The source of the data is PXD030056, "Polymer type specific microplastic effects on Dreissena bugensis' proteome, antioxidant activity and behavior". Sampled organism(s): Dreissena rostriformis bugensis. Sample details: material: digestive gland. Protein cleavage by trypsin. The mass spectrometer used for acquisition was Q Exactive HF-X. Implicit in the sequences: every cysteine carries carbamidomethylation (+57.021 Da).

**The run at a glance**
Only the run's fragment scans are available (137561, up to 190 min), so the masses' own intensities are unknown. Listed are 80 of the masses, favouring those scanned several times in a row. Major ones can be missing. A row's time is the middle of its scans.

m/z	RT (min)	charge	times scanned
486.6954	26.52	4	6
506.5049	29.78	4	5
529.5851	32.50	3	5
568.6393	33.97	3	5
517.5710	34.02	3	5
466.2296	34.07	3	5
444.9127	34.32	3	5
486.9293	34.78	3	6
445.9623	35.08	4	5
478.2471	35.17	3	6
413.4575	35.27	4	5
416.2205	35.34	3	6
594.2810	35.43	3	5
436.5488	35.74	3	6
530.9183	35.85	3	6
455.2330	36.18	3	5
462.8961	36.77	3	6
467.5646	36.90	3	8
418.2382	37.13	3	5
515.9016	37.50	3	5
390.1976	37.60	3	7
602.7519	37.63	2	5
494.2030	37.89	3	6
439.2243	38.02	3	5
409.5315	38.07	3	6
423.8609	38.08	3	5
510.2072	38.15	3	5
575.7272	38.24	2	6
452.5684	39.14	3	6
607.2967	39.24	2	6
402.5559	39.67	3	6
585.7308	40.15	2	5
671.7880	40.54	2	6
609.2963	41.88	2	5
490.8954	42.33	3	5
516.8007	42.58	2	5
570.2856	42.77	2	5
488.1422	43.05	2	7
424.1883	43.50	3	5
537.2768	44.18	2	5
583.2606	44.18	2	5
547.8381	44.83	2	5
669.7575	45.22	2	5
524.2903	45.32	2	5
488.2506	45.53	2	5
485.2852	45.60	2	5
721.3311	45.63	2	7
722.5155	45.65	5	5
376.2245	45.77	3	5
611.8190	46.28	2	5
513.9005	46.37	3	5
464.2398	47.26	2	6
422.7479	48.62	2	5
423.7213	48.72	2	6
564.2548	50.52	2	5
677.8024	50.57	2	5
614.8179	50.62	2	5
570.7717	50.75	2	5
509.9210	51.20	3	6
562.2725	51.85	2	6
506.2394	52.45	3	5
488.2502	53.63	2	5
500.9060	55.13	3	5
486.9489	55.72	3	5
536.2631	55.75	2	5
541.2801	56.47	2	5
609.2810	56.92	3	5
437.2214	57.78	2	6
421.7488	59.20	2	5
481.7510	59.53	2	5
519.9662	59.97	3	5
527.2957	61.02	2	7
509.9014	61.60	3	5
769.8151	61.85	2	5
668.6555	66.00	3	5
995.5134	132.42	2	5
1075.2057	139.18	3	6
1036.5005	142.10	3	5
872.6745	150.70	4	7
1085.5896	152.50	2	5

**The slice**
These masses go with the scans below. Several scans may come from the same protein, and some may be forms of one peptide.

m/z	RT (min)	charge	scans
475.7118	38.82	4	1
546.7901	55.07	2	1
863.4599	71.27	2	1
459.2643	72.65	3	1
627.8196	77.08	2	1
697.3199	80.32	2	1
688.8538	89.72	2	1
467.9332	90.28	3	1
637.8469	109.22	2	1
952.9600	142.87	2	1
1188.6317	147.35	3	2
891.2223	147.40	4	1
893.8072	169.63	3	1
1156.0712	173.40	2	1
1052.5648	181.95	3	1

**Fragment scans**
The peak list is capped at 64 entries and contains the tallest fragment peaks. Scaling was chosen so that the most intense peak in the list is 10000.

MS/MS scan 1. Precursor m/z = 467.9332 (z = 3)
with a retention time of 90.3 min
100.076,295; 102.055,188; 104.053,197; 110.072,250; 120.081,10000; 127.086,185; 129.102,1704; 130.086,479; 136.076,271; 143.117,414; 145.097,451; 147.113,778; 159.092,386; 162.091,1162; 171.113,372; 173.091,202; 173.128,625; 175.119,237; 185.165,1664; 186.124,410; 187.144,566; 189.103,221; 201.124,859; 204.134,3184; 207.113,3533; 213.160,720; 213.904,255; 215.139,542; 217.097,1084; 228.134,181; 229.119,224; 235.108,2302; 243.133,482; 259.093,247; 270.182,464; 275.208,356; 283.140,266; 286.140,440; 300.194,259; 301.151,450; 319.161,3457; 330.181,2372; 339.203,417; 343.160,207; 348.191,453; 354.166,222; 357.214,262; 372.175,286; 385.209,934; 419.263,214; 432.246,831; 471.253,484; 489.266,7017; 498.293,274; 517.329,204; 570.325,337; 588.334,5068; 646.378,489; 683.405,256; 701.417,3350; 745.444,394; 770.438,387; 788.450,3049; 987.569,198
Annotated peaks: 147.113 -> y1 +K; 275.208 -> y2 +K; 517.329 -> y4 +LE; 646.378 -> y5 +E; 745.444 -> y6 +V; 987.569 -> y8 +EL; 173.091 -> b2 +AT; 129.102 -> y1-H2O; 130.086 -> y1-NH3; 145.097 -> a2; 102.055 -> Imm-E
Top hit: ATIEELVELEKK
Confidence: 90%

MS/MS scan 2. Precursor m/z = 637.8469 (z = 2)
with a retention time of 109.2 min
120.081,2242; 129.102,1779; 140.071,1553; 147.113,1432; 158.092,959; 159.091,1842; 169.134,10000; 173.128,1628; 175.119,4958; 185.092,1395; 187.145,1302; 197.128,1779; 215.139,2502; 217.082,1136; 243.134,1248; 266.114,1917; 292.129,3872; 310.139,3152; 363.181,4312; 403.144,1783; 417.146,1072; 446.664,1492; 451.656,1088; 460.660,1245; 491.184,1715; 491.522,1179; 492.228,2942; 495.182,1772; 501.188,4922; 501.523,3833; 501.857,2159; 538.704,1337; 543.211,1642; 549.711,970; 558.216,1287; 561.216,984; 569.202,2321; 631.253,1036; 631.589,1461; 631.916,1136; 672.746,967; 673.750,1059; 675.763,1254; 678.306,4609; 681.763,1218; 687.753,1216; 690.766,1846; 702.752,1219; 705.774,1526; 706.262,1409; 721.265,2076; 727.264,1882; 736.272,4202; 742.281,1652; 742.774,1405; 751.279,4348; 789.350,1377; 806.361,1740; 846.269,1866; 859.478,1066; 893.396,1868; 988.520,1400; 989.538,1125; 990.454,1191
Annotated peaks: 147.113 -> y1 +K; 859.478 -> y7; 988.520 -> y8 +E; 129.102 -> y1-H2O
Top hit: ATIEELVELEK picked at isotope +1
Confidence: 40%
Also possible: KGTPGELKSAMR 10%
More than one peptide fits the precursor and some of the fragments.

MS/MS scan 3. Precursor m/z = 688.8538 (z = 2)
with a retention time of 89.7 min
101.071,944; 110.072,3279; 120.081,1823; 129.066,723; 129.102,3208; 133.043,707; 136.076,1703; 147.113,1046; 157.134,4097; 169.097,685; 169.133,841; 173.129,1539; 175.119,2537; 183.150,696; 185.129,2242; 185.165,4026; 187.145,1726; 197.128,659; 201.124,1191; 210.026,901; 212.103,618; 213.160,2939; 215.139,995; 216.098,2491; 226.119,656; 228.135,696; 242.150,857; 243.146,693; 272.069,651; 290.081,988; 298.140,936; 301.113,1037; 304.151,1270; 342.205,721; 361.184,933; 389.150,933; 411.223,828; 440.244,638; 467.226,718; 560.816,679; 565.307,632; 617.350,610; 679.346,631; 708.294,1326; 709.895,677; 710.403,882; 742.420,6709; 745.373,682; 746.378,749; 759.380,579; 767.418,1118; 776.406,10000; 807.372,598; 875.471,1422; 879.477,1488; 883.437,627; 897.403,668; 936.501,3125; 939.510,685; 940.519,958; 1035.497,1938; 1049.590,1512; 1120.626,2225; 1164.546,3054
Annotated peaks: 175.119 -> y1 +R; 565.307 -> y5; 679.346 -> y6 +N; 776.406 -> y7 +P; 875.471 -> y8 +V; 1035.497 -> y9 +C; 1164.546 -> y10 +E; 213.160 -> b2 +IV; 342.205 -> b3 +E; 759.380 -> y7-NH3; 185.165 -> a2; 389.150 -> internal VEC; 120.081 -> Imm-F; 133.043 -> Imm-C(cam)
Top hit: IVECVPNFSVGR
Confidence: 99%

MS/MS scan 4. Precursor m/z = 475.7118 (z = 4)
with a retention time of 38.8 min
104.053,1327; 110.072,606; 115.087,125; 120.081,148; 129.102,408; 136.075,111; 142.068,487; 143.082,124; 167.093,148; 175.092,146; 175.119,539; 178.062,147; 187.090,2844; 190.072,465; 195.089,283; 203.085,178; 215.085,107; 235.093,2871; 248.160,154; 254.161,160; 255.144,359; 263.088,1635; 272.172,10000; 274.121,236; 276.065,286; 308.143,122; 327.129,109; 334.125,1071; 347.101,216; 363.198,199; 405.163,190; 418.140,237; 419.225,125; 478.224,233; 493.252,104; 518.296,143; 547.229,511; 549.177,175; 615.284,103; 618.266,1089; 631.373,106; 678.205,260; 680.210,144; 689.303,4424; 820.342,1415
Annotated peaks: 175.119 -> y1 +R; 363.198 -> y3 +ST; 478.224 -> y4 +D; 615.284 -> y5 +H; 308.143 -> y5(2+); 195.089 -> b2 +GH; 493.252 -> b6; 167.093 -> a2; 110.072 -> Imm-H; 120.081 -> Imm-F
Top hit: GHAAGVHCFSFNHDSTR
Confidence: 90%

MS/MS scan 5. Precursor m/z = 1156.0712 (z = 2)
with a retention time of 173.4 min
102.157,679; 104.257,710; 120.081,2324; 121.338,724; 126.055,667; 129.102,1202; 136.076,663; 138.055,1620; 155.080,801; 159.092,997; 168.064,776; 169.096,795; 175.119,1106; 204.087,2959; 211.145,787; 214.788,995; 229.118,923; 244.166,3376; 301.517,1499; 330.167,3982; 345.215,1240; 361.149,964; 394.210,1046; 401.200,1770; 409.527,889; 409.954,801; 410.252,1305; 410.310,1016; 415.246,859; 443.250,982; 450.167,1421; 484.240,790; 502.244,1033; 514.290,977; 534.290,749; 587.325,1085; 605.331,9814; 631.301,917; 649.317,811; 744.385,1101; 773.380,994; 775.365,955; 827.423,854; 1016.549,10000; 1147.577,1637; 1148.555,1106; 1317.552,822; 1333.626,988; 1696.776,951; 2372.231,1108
Annotated peaks: no ion series assigned
Top hit: no confident match

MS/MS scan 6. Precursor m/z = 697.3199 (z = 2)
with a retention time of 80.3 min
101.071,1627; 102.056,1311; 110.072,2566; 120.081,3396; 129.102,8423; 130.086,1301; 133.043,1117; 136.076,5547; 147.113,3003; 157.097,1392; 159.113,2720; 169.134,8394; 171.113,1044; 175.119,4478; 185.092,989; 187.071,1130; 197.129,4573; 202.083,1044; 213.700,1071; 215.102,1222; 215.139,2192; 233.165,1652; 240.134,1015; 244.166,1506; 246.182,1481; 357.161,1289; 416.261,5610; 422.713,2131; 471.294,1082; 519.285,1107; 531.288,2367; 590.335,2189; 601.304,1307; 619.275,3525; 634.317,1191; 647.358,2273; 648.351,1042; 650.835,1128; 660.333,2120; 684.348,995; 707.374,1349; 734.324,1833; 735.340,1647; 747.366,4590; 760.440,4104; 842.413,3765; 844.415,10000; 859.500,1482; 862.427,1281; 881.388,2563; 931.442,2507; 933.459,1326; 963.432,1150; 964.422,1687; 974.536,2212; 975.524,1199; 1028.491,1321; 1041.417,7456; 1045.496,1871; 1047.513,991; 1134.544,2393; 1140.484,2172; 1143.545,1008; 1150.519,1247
Annotated peaks: 175.119 -> y1 +R; 684.348 -> y6; 842.413 -> y8 +SA; 1143.545 -> y11 +DSV; 120.081 -> Imm-F; 136.076 -> Imm-Y
Top hit: YSDSVSAAAGFYR
Confidence: 50%

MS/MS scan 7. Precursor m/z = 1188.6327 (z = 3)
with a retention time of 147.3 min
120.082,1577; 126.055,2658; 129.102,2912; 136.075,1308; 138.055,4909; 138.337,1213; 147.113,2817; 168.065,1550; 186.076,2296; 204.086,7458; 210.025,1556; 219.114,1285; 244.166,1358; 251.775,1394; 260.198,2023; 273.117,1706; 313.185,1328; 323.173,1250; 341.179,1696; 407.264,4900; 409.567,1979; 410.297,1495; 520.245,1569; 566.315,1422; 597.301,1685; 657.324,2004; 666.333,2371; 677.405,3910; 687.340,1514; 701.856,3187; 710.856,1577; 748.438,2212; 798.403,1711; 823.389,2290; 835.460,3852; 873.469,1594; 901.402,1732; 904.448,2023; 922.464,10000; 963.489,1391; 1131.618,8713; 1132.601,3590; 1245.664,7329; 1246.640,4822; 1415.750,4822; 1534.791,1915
Annotated peaks: 147.113 -> y1 +K; 260.198 -> y2 +L; 407.264 -> y3 +F; 677.405 -> y6 +GNV; 748.438 -> y7 +A; 835.460 -> y8 +S; 1131.618 -> y11 +PAQ; 566.315 -> y11(2+); 1245.664 -> y12 +N; 1415.750 -> y14 +GI; 219.114 -> b2 +FA; 823.389 -> b7; 922.464 -> b8 +V; 710.856 -> b14(2+); 129.102 -> y1-H2O; 904.448 -> b8-H2O; 666.333 -> b13-H2O(2+); 701.856 -> b14-H2O(2+); 120.082 -> Imm-F
Top hit: FAAEEFKVPAATSAIITNDGIGINPAQSAGNVFLK picked at isotope +2
Confidence: 85%

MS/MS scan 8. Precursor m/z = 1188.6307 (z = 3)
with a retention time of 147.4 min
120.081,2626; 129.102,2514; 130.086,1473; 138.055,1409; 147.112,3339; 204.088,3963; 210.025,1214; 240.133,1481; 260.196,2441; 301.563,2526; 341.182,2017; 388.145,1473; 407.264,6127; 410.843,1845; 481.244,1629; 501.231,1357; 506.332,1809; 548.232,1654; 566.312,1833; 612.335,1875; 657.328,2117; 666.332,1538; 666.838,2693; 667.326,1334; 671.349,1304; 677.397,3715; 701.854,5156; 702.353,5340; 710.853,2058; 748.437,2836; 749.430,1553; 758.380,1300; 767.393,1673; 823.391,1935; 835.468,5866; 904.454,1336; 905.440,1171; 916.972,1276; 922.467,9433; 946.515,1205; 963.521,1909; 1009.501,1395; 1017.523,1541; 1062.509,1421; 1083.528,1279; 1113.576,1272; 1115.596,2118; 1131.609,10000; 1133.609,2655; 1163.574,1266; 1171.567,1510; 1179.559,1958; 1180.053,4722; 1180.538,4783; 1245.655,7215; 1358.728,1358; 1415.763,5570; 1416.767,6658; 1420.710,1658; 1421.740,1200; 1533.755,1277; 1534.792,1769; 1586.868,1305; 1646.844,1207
Annotated peaks: 147.112 -> y1 +K; 260.196 -> y2 +L; 407.264 -> y3 +F; 506.332 -> y4 +V; 677.397 -> y6 +GN; 748.437 -> y7 +A; 835.468 -> y8 +S; 963.521 -> y9 +Q; 1131.609 -> y11 +PA; 566.312 -> y11(2+); 1245.655 -> y12 +N; 1358.728 -> y13 +I; 1415.763 -> y14 +G; 548.232 -> b5; 823.391 -> b7 +FK; 922.467 -> b8 +V; 1420.710 -> b14; 710.853 -> b14(2+); 767.393 -> b15(2+) +I; 1017.523 -> b20(2+); 129.102 -> y1-H2O; 130.086 -> y1-NH3; 671.349 -> y13-NH3(2+); 904.454 -> b8-H2O; 905.440 -> b8-NH3; 666.332 -> b13-H2O(2+); 701.854 -> b14-H2O(2+); 702.353 -> b14-NH3(2+); 240.133 -> internal PAA; 341.182 -> internal PAAT; 388.145 -> internal TNDG; 120.081 -> Imm-F; 666.838 -> b13-H2O(2+)+i; 1416.767 -> y14+i
Top hit: FAAEEFKVPAATSAIITNDGIGINPAQSAGNVFLK picked at isotope +2
Confidence: 95%

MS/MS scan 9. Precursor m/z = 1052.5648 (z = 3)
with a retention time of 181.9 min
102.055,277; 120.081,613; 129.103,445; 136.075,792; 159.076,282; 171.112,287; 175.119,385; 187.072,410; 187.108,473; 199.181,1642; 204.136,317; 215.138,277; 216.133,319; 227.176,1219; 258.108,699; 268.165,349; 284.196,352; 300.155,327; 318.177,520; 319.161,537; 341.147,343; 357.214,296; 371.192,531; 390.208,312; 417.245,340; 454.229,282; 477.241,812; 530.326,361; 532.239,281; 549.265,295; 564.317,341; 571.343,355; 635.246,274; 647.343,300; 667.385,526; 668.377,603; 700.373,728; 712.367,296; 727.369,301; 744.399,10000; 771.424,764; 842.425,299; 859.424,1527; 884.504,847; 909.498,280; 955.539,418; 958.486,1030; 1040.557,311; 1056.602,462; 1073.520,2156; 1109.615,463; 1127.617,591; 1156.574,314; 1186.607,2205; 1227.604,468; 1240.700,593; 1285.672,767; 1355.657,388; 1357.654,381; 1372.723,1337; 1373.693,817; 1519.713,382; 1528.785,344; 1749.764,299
Annotated peaks: 175.119 -> y1 +R; 390.208 -> y3 +TN; 477.241 -> y4 +S; 647.343 -> y6 +GL; 744.399 -> y7 +P; 859.424 -> y8 +D; 958.486 -> y9 +V; 1073.520 -> y10 +D; 1186.607 -> y11 +L; 1285.672 -> y12 +V; 1372.723 -> y13 +S; 1528.785 -> y15 +GV; 216.133 -> b2 +SK; 571.343 -> b5 +EII; 771.424 -> b7 +EA; 884.504 -> b8 +I; 955.539 -> b9 +A; 1056.602 -> b10 +T; 1127.617 -> b11 +A; 564.317 -> b11(2+); 1240.700 -> b12 +I; 727.369 -> y7-NH3; 1355.657 -> y13-NH3; 1109.615 -> b11-H2O; 159.076 -> internal AS; 171.112 -> internal GL; 187.072 -> internal EG; 187.108 -> internal SV; 199.181 -> internal II-CO; 227.176 -> internal II; 268.165 -> internal PGL; 357.214 -> internal AIAT; 102.055 -> Imm-E
Top hit: SKEIIEAIATAIASVEGVSVLDVDPGLSTNR picked at isotope +1
Confidence: 99%

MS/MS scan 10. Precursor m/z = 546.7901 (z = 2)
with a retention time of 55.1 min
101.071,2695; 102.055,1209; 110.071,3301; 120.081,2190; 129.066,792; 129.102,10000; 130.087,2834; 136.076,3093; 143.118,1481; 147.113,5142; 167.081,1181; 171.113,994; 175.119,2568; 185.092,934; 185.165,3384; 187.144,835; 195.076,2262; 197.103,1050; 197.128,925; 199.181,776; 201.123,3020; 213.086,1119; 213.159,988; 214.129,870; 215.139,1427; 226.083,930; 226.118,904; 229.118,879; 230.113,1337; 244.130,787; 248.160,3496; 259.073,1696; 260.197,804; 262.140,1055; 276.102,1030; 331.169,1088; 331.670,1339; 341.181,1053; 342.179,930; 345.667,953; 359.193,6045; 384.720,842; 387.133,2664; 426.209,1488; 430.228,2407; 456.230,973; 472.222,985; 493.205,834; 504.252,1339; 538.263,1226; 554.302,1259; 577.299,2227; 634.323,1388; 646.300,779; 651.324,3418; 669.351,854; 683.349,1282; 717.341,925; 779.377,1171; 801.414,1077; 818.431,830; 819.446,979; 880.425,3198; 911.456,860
Annotated peaks: no ion series assigned
Top hit: no confident match

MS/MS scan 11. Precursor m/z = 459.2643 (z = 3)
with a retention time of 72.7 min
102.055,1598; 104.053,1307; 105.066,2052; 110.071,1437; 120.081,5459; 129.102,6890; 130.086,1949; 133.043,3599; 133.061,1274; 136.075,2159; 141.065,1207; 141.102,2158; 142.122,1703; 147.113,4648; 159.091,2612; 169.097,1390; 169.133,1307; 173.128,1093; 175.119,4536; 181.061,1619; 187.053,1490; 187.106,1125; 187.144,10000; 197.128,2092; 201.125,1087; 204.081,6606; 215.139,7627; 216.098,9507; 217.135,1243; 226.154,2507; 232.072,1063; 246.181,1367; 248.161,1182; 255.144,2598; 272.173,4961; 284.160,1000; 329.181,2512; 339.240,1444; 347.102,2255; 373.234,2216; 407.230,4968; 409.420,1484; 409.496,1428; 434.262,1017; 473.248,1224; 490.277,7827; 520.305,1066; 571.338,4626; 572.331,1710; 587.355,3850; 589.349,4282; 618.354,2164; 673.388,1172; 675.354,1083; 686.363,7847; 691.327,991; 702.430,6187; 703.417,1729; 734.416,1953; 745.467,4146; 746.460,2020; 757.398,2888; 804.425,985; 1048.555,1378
Annotated peaks: 147.113 -> y1 +K; 407.230 -> y3 +PY; 520.305 -> y4 +L; 745.467 -> y6 +PK; 373.234 -> y6(2+); 1048.555 -> y9 +TSD; 215.139 -> b2 +IT; 129.102 -> y1-H2O; 130.086 -> y1-NH3; 572.331 -> y10-H2O(2+); 197.128 -> b2-H2O; 187.144 -> a2; 339.240 -> internal PKL; 136.075 -> Imm-Y
Top hit: ITLTSDPKLPYK
Confidence: 99%

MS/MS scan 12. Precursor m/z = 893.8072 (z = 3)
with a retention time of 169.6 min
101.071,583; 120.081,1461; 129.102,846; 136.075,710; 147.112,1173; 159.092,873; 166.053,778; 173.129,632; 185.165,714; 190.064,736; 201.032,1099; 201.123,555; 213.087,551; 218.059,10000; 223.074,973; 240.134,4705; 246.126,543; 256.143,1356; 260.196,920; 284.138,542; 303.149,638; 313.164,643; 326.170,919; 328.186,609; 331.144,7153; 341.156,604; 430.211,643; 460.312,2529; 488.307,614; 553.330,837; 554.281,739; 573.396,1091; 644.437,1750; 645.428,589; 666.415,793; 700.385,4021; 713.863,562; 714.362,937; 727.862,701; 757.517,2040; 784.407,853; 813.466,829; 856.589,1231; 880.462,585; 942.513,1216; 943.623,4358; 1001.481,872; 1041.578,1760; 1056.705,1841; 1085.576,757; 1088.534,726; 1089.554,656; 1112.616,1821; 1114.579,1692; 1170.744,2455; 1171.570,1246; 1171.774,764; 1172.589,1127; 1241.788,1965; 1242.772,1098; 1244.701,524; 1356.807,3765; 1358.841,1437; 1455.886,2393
Annotated peaks: 147.112 -> y1 +K; 488.307 -> y4 +LVE; 700.385 -> y6 +PD; 813.466 -> y7 +I; 942.513 -> y8 +E; 1041.578 -> y9 +V; 1112.616 -> y10 +A; 1001.481 -> b10; 1114.579 -> b11 +L; 727.862 -> b14(2+) +GPW; 784.407 -> b15(2+) +L; 129.102 -> y1-H2O; 880.462 -> b9-CH4SO; 326.170 -> internal IPD; 328.186 -> internal DLV; 554.281 -> internal PDLVE; 120.081 -> Imm-F; 159.092 -> Imm-W
Top hit: FGIAHAM(ox)SLGLGPWLAVEIPDLVEK
Confidence: 90%

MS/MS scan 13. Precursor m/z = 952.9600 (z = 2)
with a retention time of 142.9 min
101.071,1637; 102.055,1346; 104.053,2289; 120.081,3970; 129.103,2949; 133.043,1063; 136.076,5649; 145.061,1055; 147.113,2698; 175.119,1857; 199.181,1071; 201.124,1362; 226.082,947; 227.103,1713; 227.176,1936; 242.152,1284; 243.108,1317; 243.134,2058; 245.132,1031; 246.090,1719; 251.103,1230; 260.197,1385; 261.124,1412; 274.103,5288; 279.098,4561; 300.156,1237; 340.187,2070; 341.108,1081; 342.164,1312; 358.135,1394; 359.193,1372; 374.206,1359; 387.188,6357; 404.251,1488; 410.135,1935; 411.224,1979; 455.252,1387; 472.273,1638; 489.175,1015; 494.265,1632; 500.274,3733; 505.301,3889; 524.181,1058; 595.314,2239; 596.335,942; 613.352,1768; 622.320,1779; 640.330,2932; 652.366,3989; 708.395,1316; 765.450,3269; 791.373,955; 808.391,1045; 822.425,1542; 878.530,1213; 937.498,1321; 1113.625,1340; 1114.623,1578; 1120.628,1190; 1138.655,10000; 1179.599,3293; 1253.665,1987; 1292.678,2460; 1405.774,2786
Annotated peaks: 147.113 -> y1 +K; 260.197 -> y2 +L; 404.251 -> y4 +GS; 505.301 -> y5 +T; 652.366 -> y6 +F; 765.450 -> y7 +L; 878.530 -> y8 +L; 1138.655 -> y10 +PY; 1253.665 -> y11 +D; 279.098 -> b2 +YD; 410.135 -> b3 +M; 524.181 -> b4 +N; 129.103 -> y1-H2O; 1120.628 -> y10-H2O; 251.103 -> a2; 358.135 -> internal NQD; 359.193 -> internal TGSL; 374.206 -> internal PYL; 489.175 -> internal DMNQ; 101.071 -> Imm-Q; 104.053 -> Imm-M; 120.081 -> Imm-F; 136.076 -> Imm-Y
Top hit: YDMNQDPYLLFTGSLK
Confidence: 99%

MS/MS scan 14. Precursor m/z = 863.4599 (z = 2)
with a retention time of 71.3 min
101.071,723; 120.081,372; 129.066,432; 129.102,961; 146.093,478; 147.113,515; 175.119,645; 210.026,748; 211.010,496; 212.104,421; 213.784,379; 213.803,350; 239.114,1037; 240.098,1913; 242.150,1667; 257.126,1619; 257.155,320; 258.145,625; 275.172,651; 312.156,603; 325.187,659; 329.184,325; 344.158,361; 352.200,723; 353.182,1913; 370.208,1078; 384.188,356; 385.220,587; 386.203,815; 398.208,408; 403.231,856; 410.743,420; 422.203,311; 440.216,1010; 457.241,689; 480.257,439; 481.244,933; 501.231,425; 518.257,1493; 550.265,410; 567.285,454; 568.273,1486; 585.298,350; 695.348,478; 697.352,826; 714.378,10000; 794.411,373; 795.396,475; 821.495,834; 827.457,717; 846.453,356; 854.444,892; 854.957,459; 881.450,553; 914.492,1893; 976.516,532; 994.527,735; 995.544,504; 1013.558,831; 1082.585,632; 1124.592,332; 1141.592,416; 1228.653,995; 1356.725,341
Annotated peaks: 147.113 -> y1 +K; 275.172 -> y2 +Q; 403.231 -> y3 +Q; 518.257 -> y4 +D; 714.378 -> y6 +PV; 827.457 -> y7 +I; 914.492 -> y8 +S; 1013.558 -> y9 +V; 1228.653 -> y11 +SQ; 1356.725 -> y12 +Q; 257.126 -> b2 +QQ; 370.208 -> b3 +L; 585.298 -> b5 +QS; 129.102 -> y1-H2O; 258.145 -> y2-NH3; 385.220 -> y3-H2O; 386.203 -> y3-NH3; 501.231 -> y4-NH3; 697.352 -> y6-NH3; 995.544 -> y9-H2O; 1124.592 -> y10-NH3; 239.114 -> b2-H2O; 240.098 -> b2-NH3; 352.200 -> b3-H2O; 353.182 -> b3-NH3; 480.257 -> b4-H2O; 481.244 -> b4-NH3; 567.285 -> b5-H2O; 568.273 -> b5-NH3; 695.348 -> b6-H2O; 794.411 -> b7-H2O; 795.396 -> b7-NH3; 881.450 -> b8-H2O; 994.527 -> b9-H2O; 101.071 -> a1; 854.444 -> parent-H2O(2+); 854.957 -> parent-NH3(2+); 242.150 -> internal QL; 312.156 -> internal PVD; 329.184 -> internal LQS; 344.158 -> internal QSQ; 440.216 -> internal PVDQ; 457.241 -> internal QLQS
Top hit: QQLQSQVSIPVDQQK
Confidence: 99%

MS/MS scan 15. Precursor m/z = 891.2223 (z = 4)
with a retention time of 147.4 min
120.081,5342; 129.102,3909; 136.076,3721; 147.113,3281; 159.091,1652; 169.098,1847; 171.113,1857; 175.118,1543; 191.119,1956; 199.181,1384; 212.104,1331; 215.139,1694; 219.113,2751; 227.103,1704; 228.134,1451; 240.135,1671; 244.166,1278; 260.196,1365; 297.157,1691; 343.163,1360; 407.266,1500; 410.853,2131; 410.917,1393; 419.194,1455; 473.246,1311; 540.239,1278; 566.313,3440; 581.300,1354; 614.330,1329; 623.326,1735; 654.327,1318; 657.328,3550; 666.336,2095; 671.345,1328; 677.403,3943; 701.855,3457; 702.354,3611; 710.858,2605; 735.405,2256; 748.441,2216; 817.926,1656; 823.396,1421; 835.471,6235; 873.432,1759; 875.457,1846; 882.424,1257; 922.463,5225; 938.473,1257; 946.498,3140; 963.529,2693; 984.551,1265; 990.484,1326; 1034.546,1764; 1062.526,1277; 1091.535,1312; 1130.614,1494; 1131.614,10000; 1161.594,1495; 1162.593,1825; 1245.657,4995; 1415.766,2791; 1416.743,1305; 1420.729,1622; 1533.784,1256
Annotated peaks: 147.113 -> y1 +K; 260.196 -> y2 +L; 407.266 -> y3 +F; 677.403 -> y6 +GNV; 748.441 -> y7 +A; 835.471 -> y8 +S; 963.529 -> y9 +Q; 1034.546 -> y10 +A; 1131.614 -> y11 +P; 566.313 -> y11(2+); 1245.657 -> y12 +N; 623.326 -> y12(2+); 1415.766 -> y14 +GI; 219.113 -> b2 +FA; 419.194 -> b4 +AE; 823.396 -> b7 +EFK; 922.463 -> b8 +V; 1161.594 -> b11 +PAA; 581.300 -> b11(2+); 1420.729 -> b14 +TSA; 710.858 -> b14(2+); 1533.784 -> b15 +I; 129.102 -> y1-H2O; 946.498 -> y9-NH3; 614.330 -> y12-H2O(2+); 666.336 -> b13-H2O(2+); 701.855 -> b14-H2O(2+); 702.354 -> b14-NH3(2+); 191.119 -> a2; 169.098 -> internal PA; 171.113 -> internal GI; 212.104 -> internal NP; 215.139 -> internal IT; 228.134 -> internal IN; 240.135 -> internal PAA; 297.157 -> internal PAQ; 343.163 -> internal DGIG; 120.081 -> Imm-F; 1162.593 -> b11+i
Top hit: FAAEEFKVPAATSAIITNDGIGINPAQSAGNVFLK
Confidence: 99%

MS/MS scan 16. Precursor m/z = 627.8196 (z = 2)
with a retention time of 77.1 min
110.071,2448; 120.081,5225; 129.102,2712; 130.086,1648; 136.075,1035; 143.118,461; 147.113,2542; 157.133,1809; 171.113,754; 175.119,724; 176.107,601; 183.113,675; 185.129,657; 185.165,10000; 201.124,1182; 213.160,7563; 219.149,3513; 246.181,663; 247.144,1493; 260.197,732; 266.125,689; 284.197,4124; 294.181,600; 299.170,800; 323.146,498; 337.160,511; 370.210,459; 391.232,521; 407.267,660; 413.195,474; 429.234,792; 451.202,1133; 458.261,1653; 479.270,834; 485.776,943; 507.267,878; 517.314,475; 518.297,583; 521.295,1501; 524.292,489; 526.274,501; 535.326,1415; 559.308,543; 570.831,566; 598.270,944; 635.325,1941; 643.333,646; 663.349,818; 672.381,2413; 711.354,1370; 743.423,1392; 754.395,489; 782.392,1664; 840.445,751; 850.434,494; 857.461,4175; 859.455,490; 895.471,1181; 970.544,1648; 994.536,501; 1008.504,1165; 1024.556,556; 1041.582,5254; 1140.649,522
Annotated peaks: 147.113 -> y1 +K; 246.181 -> y2 +V; 458.261 -> y4 +PD; 559.308 -> y5 +T; 850.434 -> y8 +SGF; 1008.504 -> y10 +AS; 247.144 -> b2 +FV; 129.102 -> y1-H2O; 130.086 -> y1-NH3; 219.149 -> a2; 120.081 -> Imm-F
Top hit: FVASSGFTPDVK
Confidence: 99%
Another precursor seems to contribute: IVAINAHQFLK, charge 2, m/z 627.37; its peaks: 213.160 -> b2; 260.197 -> y2; 284.197 -> b3; 407.267 -> y3; 535.326 -> y4; 672.381 -> y5; 743.423 -> y6; 857.461 -> y7; 970.544 -> y8; 1041.582 -> y9; 1140.649 -> y10

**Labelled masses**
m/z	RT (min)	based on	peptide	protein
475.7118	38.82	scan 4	GHAAGVHCFSFNHDSTR	Uncharacterized protein (A0A9D4N3F4)
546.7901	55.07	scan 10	unassigned	-
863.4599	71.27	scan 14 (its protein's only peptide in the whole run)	QQLQSQVSIPVDQQK	Ubiquitin-like domain-containing protein (A0A9D4RVI5) (rests on one peptide)
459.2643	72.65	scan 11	ITLTSDPKLPYK	Ubiquitin-fold modifier 1 (A0A9D4QNW9)
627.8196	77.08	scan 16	FVASSGFTPDVK	Uncharacterized protein (A0A9D4N3F4)
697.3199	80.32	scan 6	YSDSVSAAAGFYR (uncertain)	Endoglucanase (A0A9D4LNR6), if the peptide is right
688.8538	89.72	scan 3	IVECVPNFSVGR	Formimidoyltransferase-cyclodeaminase (A0A9D3YTN5)
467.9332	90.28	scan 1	ATIEELVELEKK	Uncharacterized protein (A0A9D4N3F4)
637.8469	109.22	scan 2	ATIEELVELEK picked at isotope +1 (only a guess)	Uncharacterized protein (A0A9D4N3F4), if the peptide is right
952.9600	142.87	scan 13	YDMNQDPYLLFTGSLK	Uncharacterized protein (A0A9D4N3F4)
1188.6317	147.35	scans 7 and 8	FAAEEFKVPAATSAIITNDGIGINPAQSAGNVFLK picked at isotope +2	Ubiquitin-fold modifier 1 (A0A9D4QNW9)
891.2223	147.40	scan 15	FAAEEFKVPAATSAIITNDGIGINPAQSAGNVFLK	Ubiquitin-fold modifier 1 (A0A9D4QNW9)
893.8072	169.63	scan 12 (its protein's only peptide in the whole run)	FGIAHAM(ox)SLGLGPWLAVEIPDLVEK	Ubiquitin-fold modifier-conjugating enzyme 1 (A0A9D3YQA4) (rests on one peptide)
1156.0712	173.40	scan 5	unassigned	-
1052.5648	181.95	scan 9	SKEIIEAIATAIASVEGVSVLDVDPGLSTNR picked at isotope +1	Formimidoyltransferase-cyclodeaminase (A0A9D3YTN5)

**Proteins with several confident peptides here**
- Scans 1, 4, 13 and 16: 4 peptides of Uncharacterized protein (DPMN_011096, A0A9D4N3F4, Dreissena polymorpha). These scans cover residues 108-119, 142-158, 177-192 and 268-279 of its 316 residues. Scan 2 may belong here too.
- Scans 3 and 9: 2 peptides of Formimidoyltransferase-cyclodeaminase (DPMN_065497, A0A9D3YTN5, Dreissena polymorpha). These scans cover residues 4-46 of its 540 residues.
- Scans 7, 8, 11 and 15: 2 peptides of Ubiquitin-fold modifier 1 (DPMN_111327, A0A9D4QNW9, Dreissena polymorpha). These scans cover residues 36-47 and 63-97 of its 113 residues.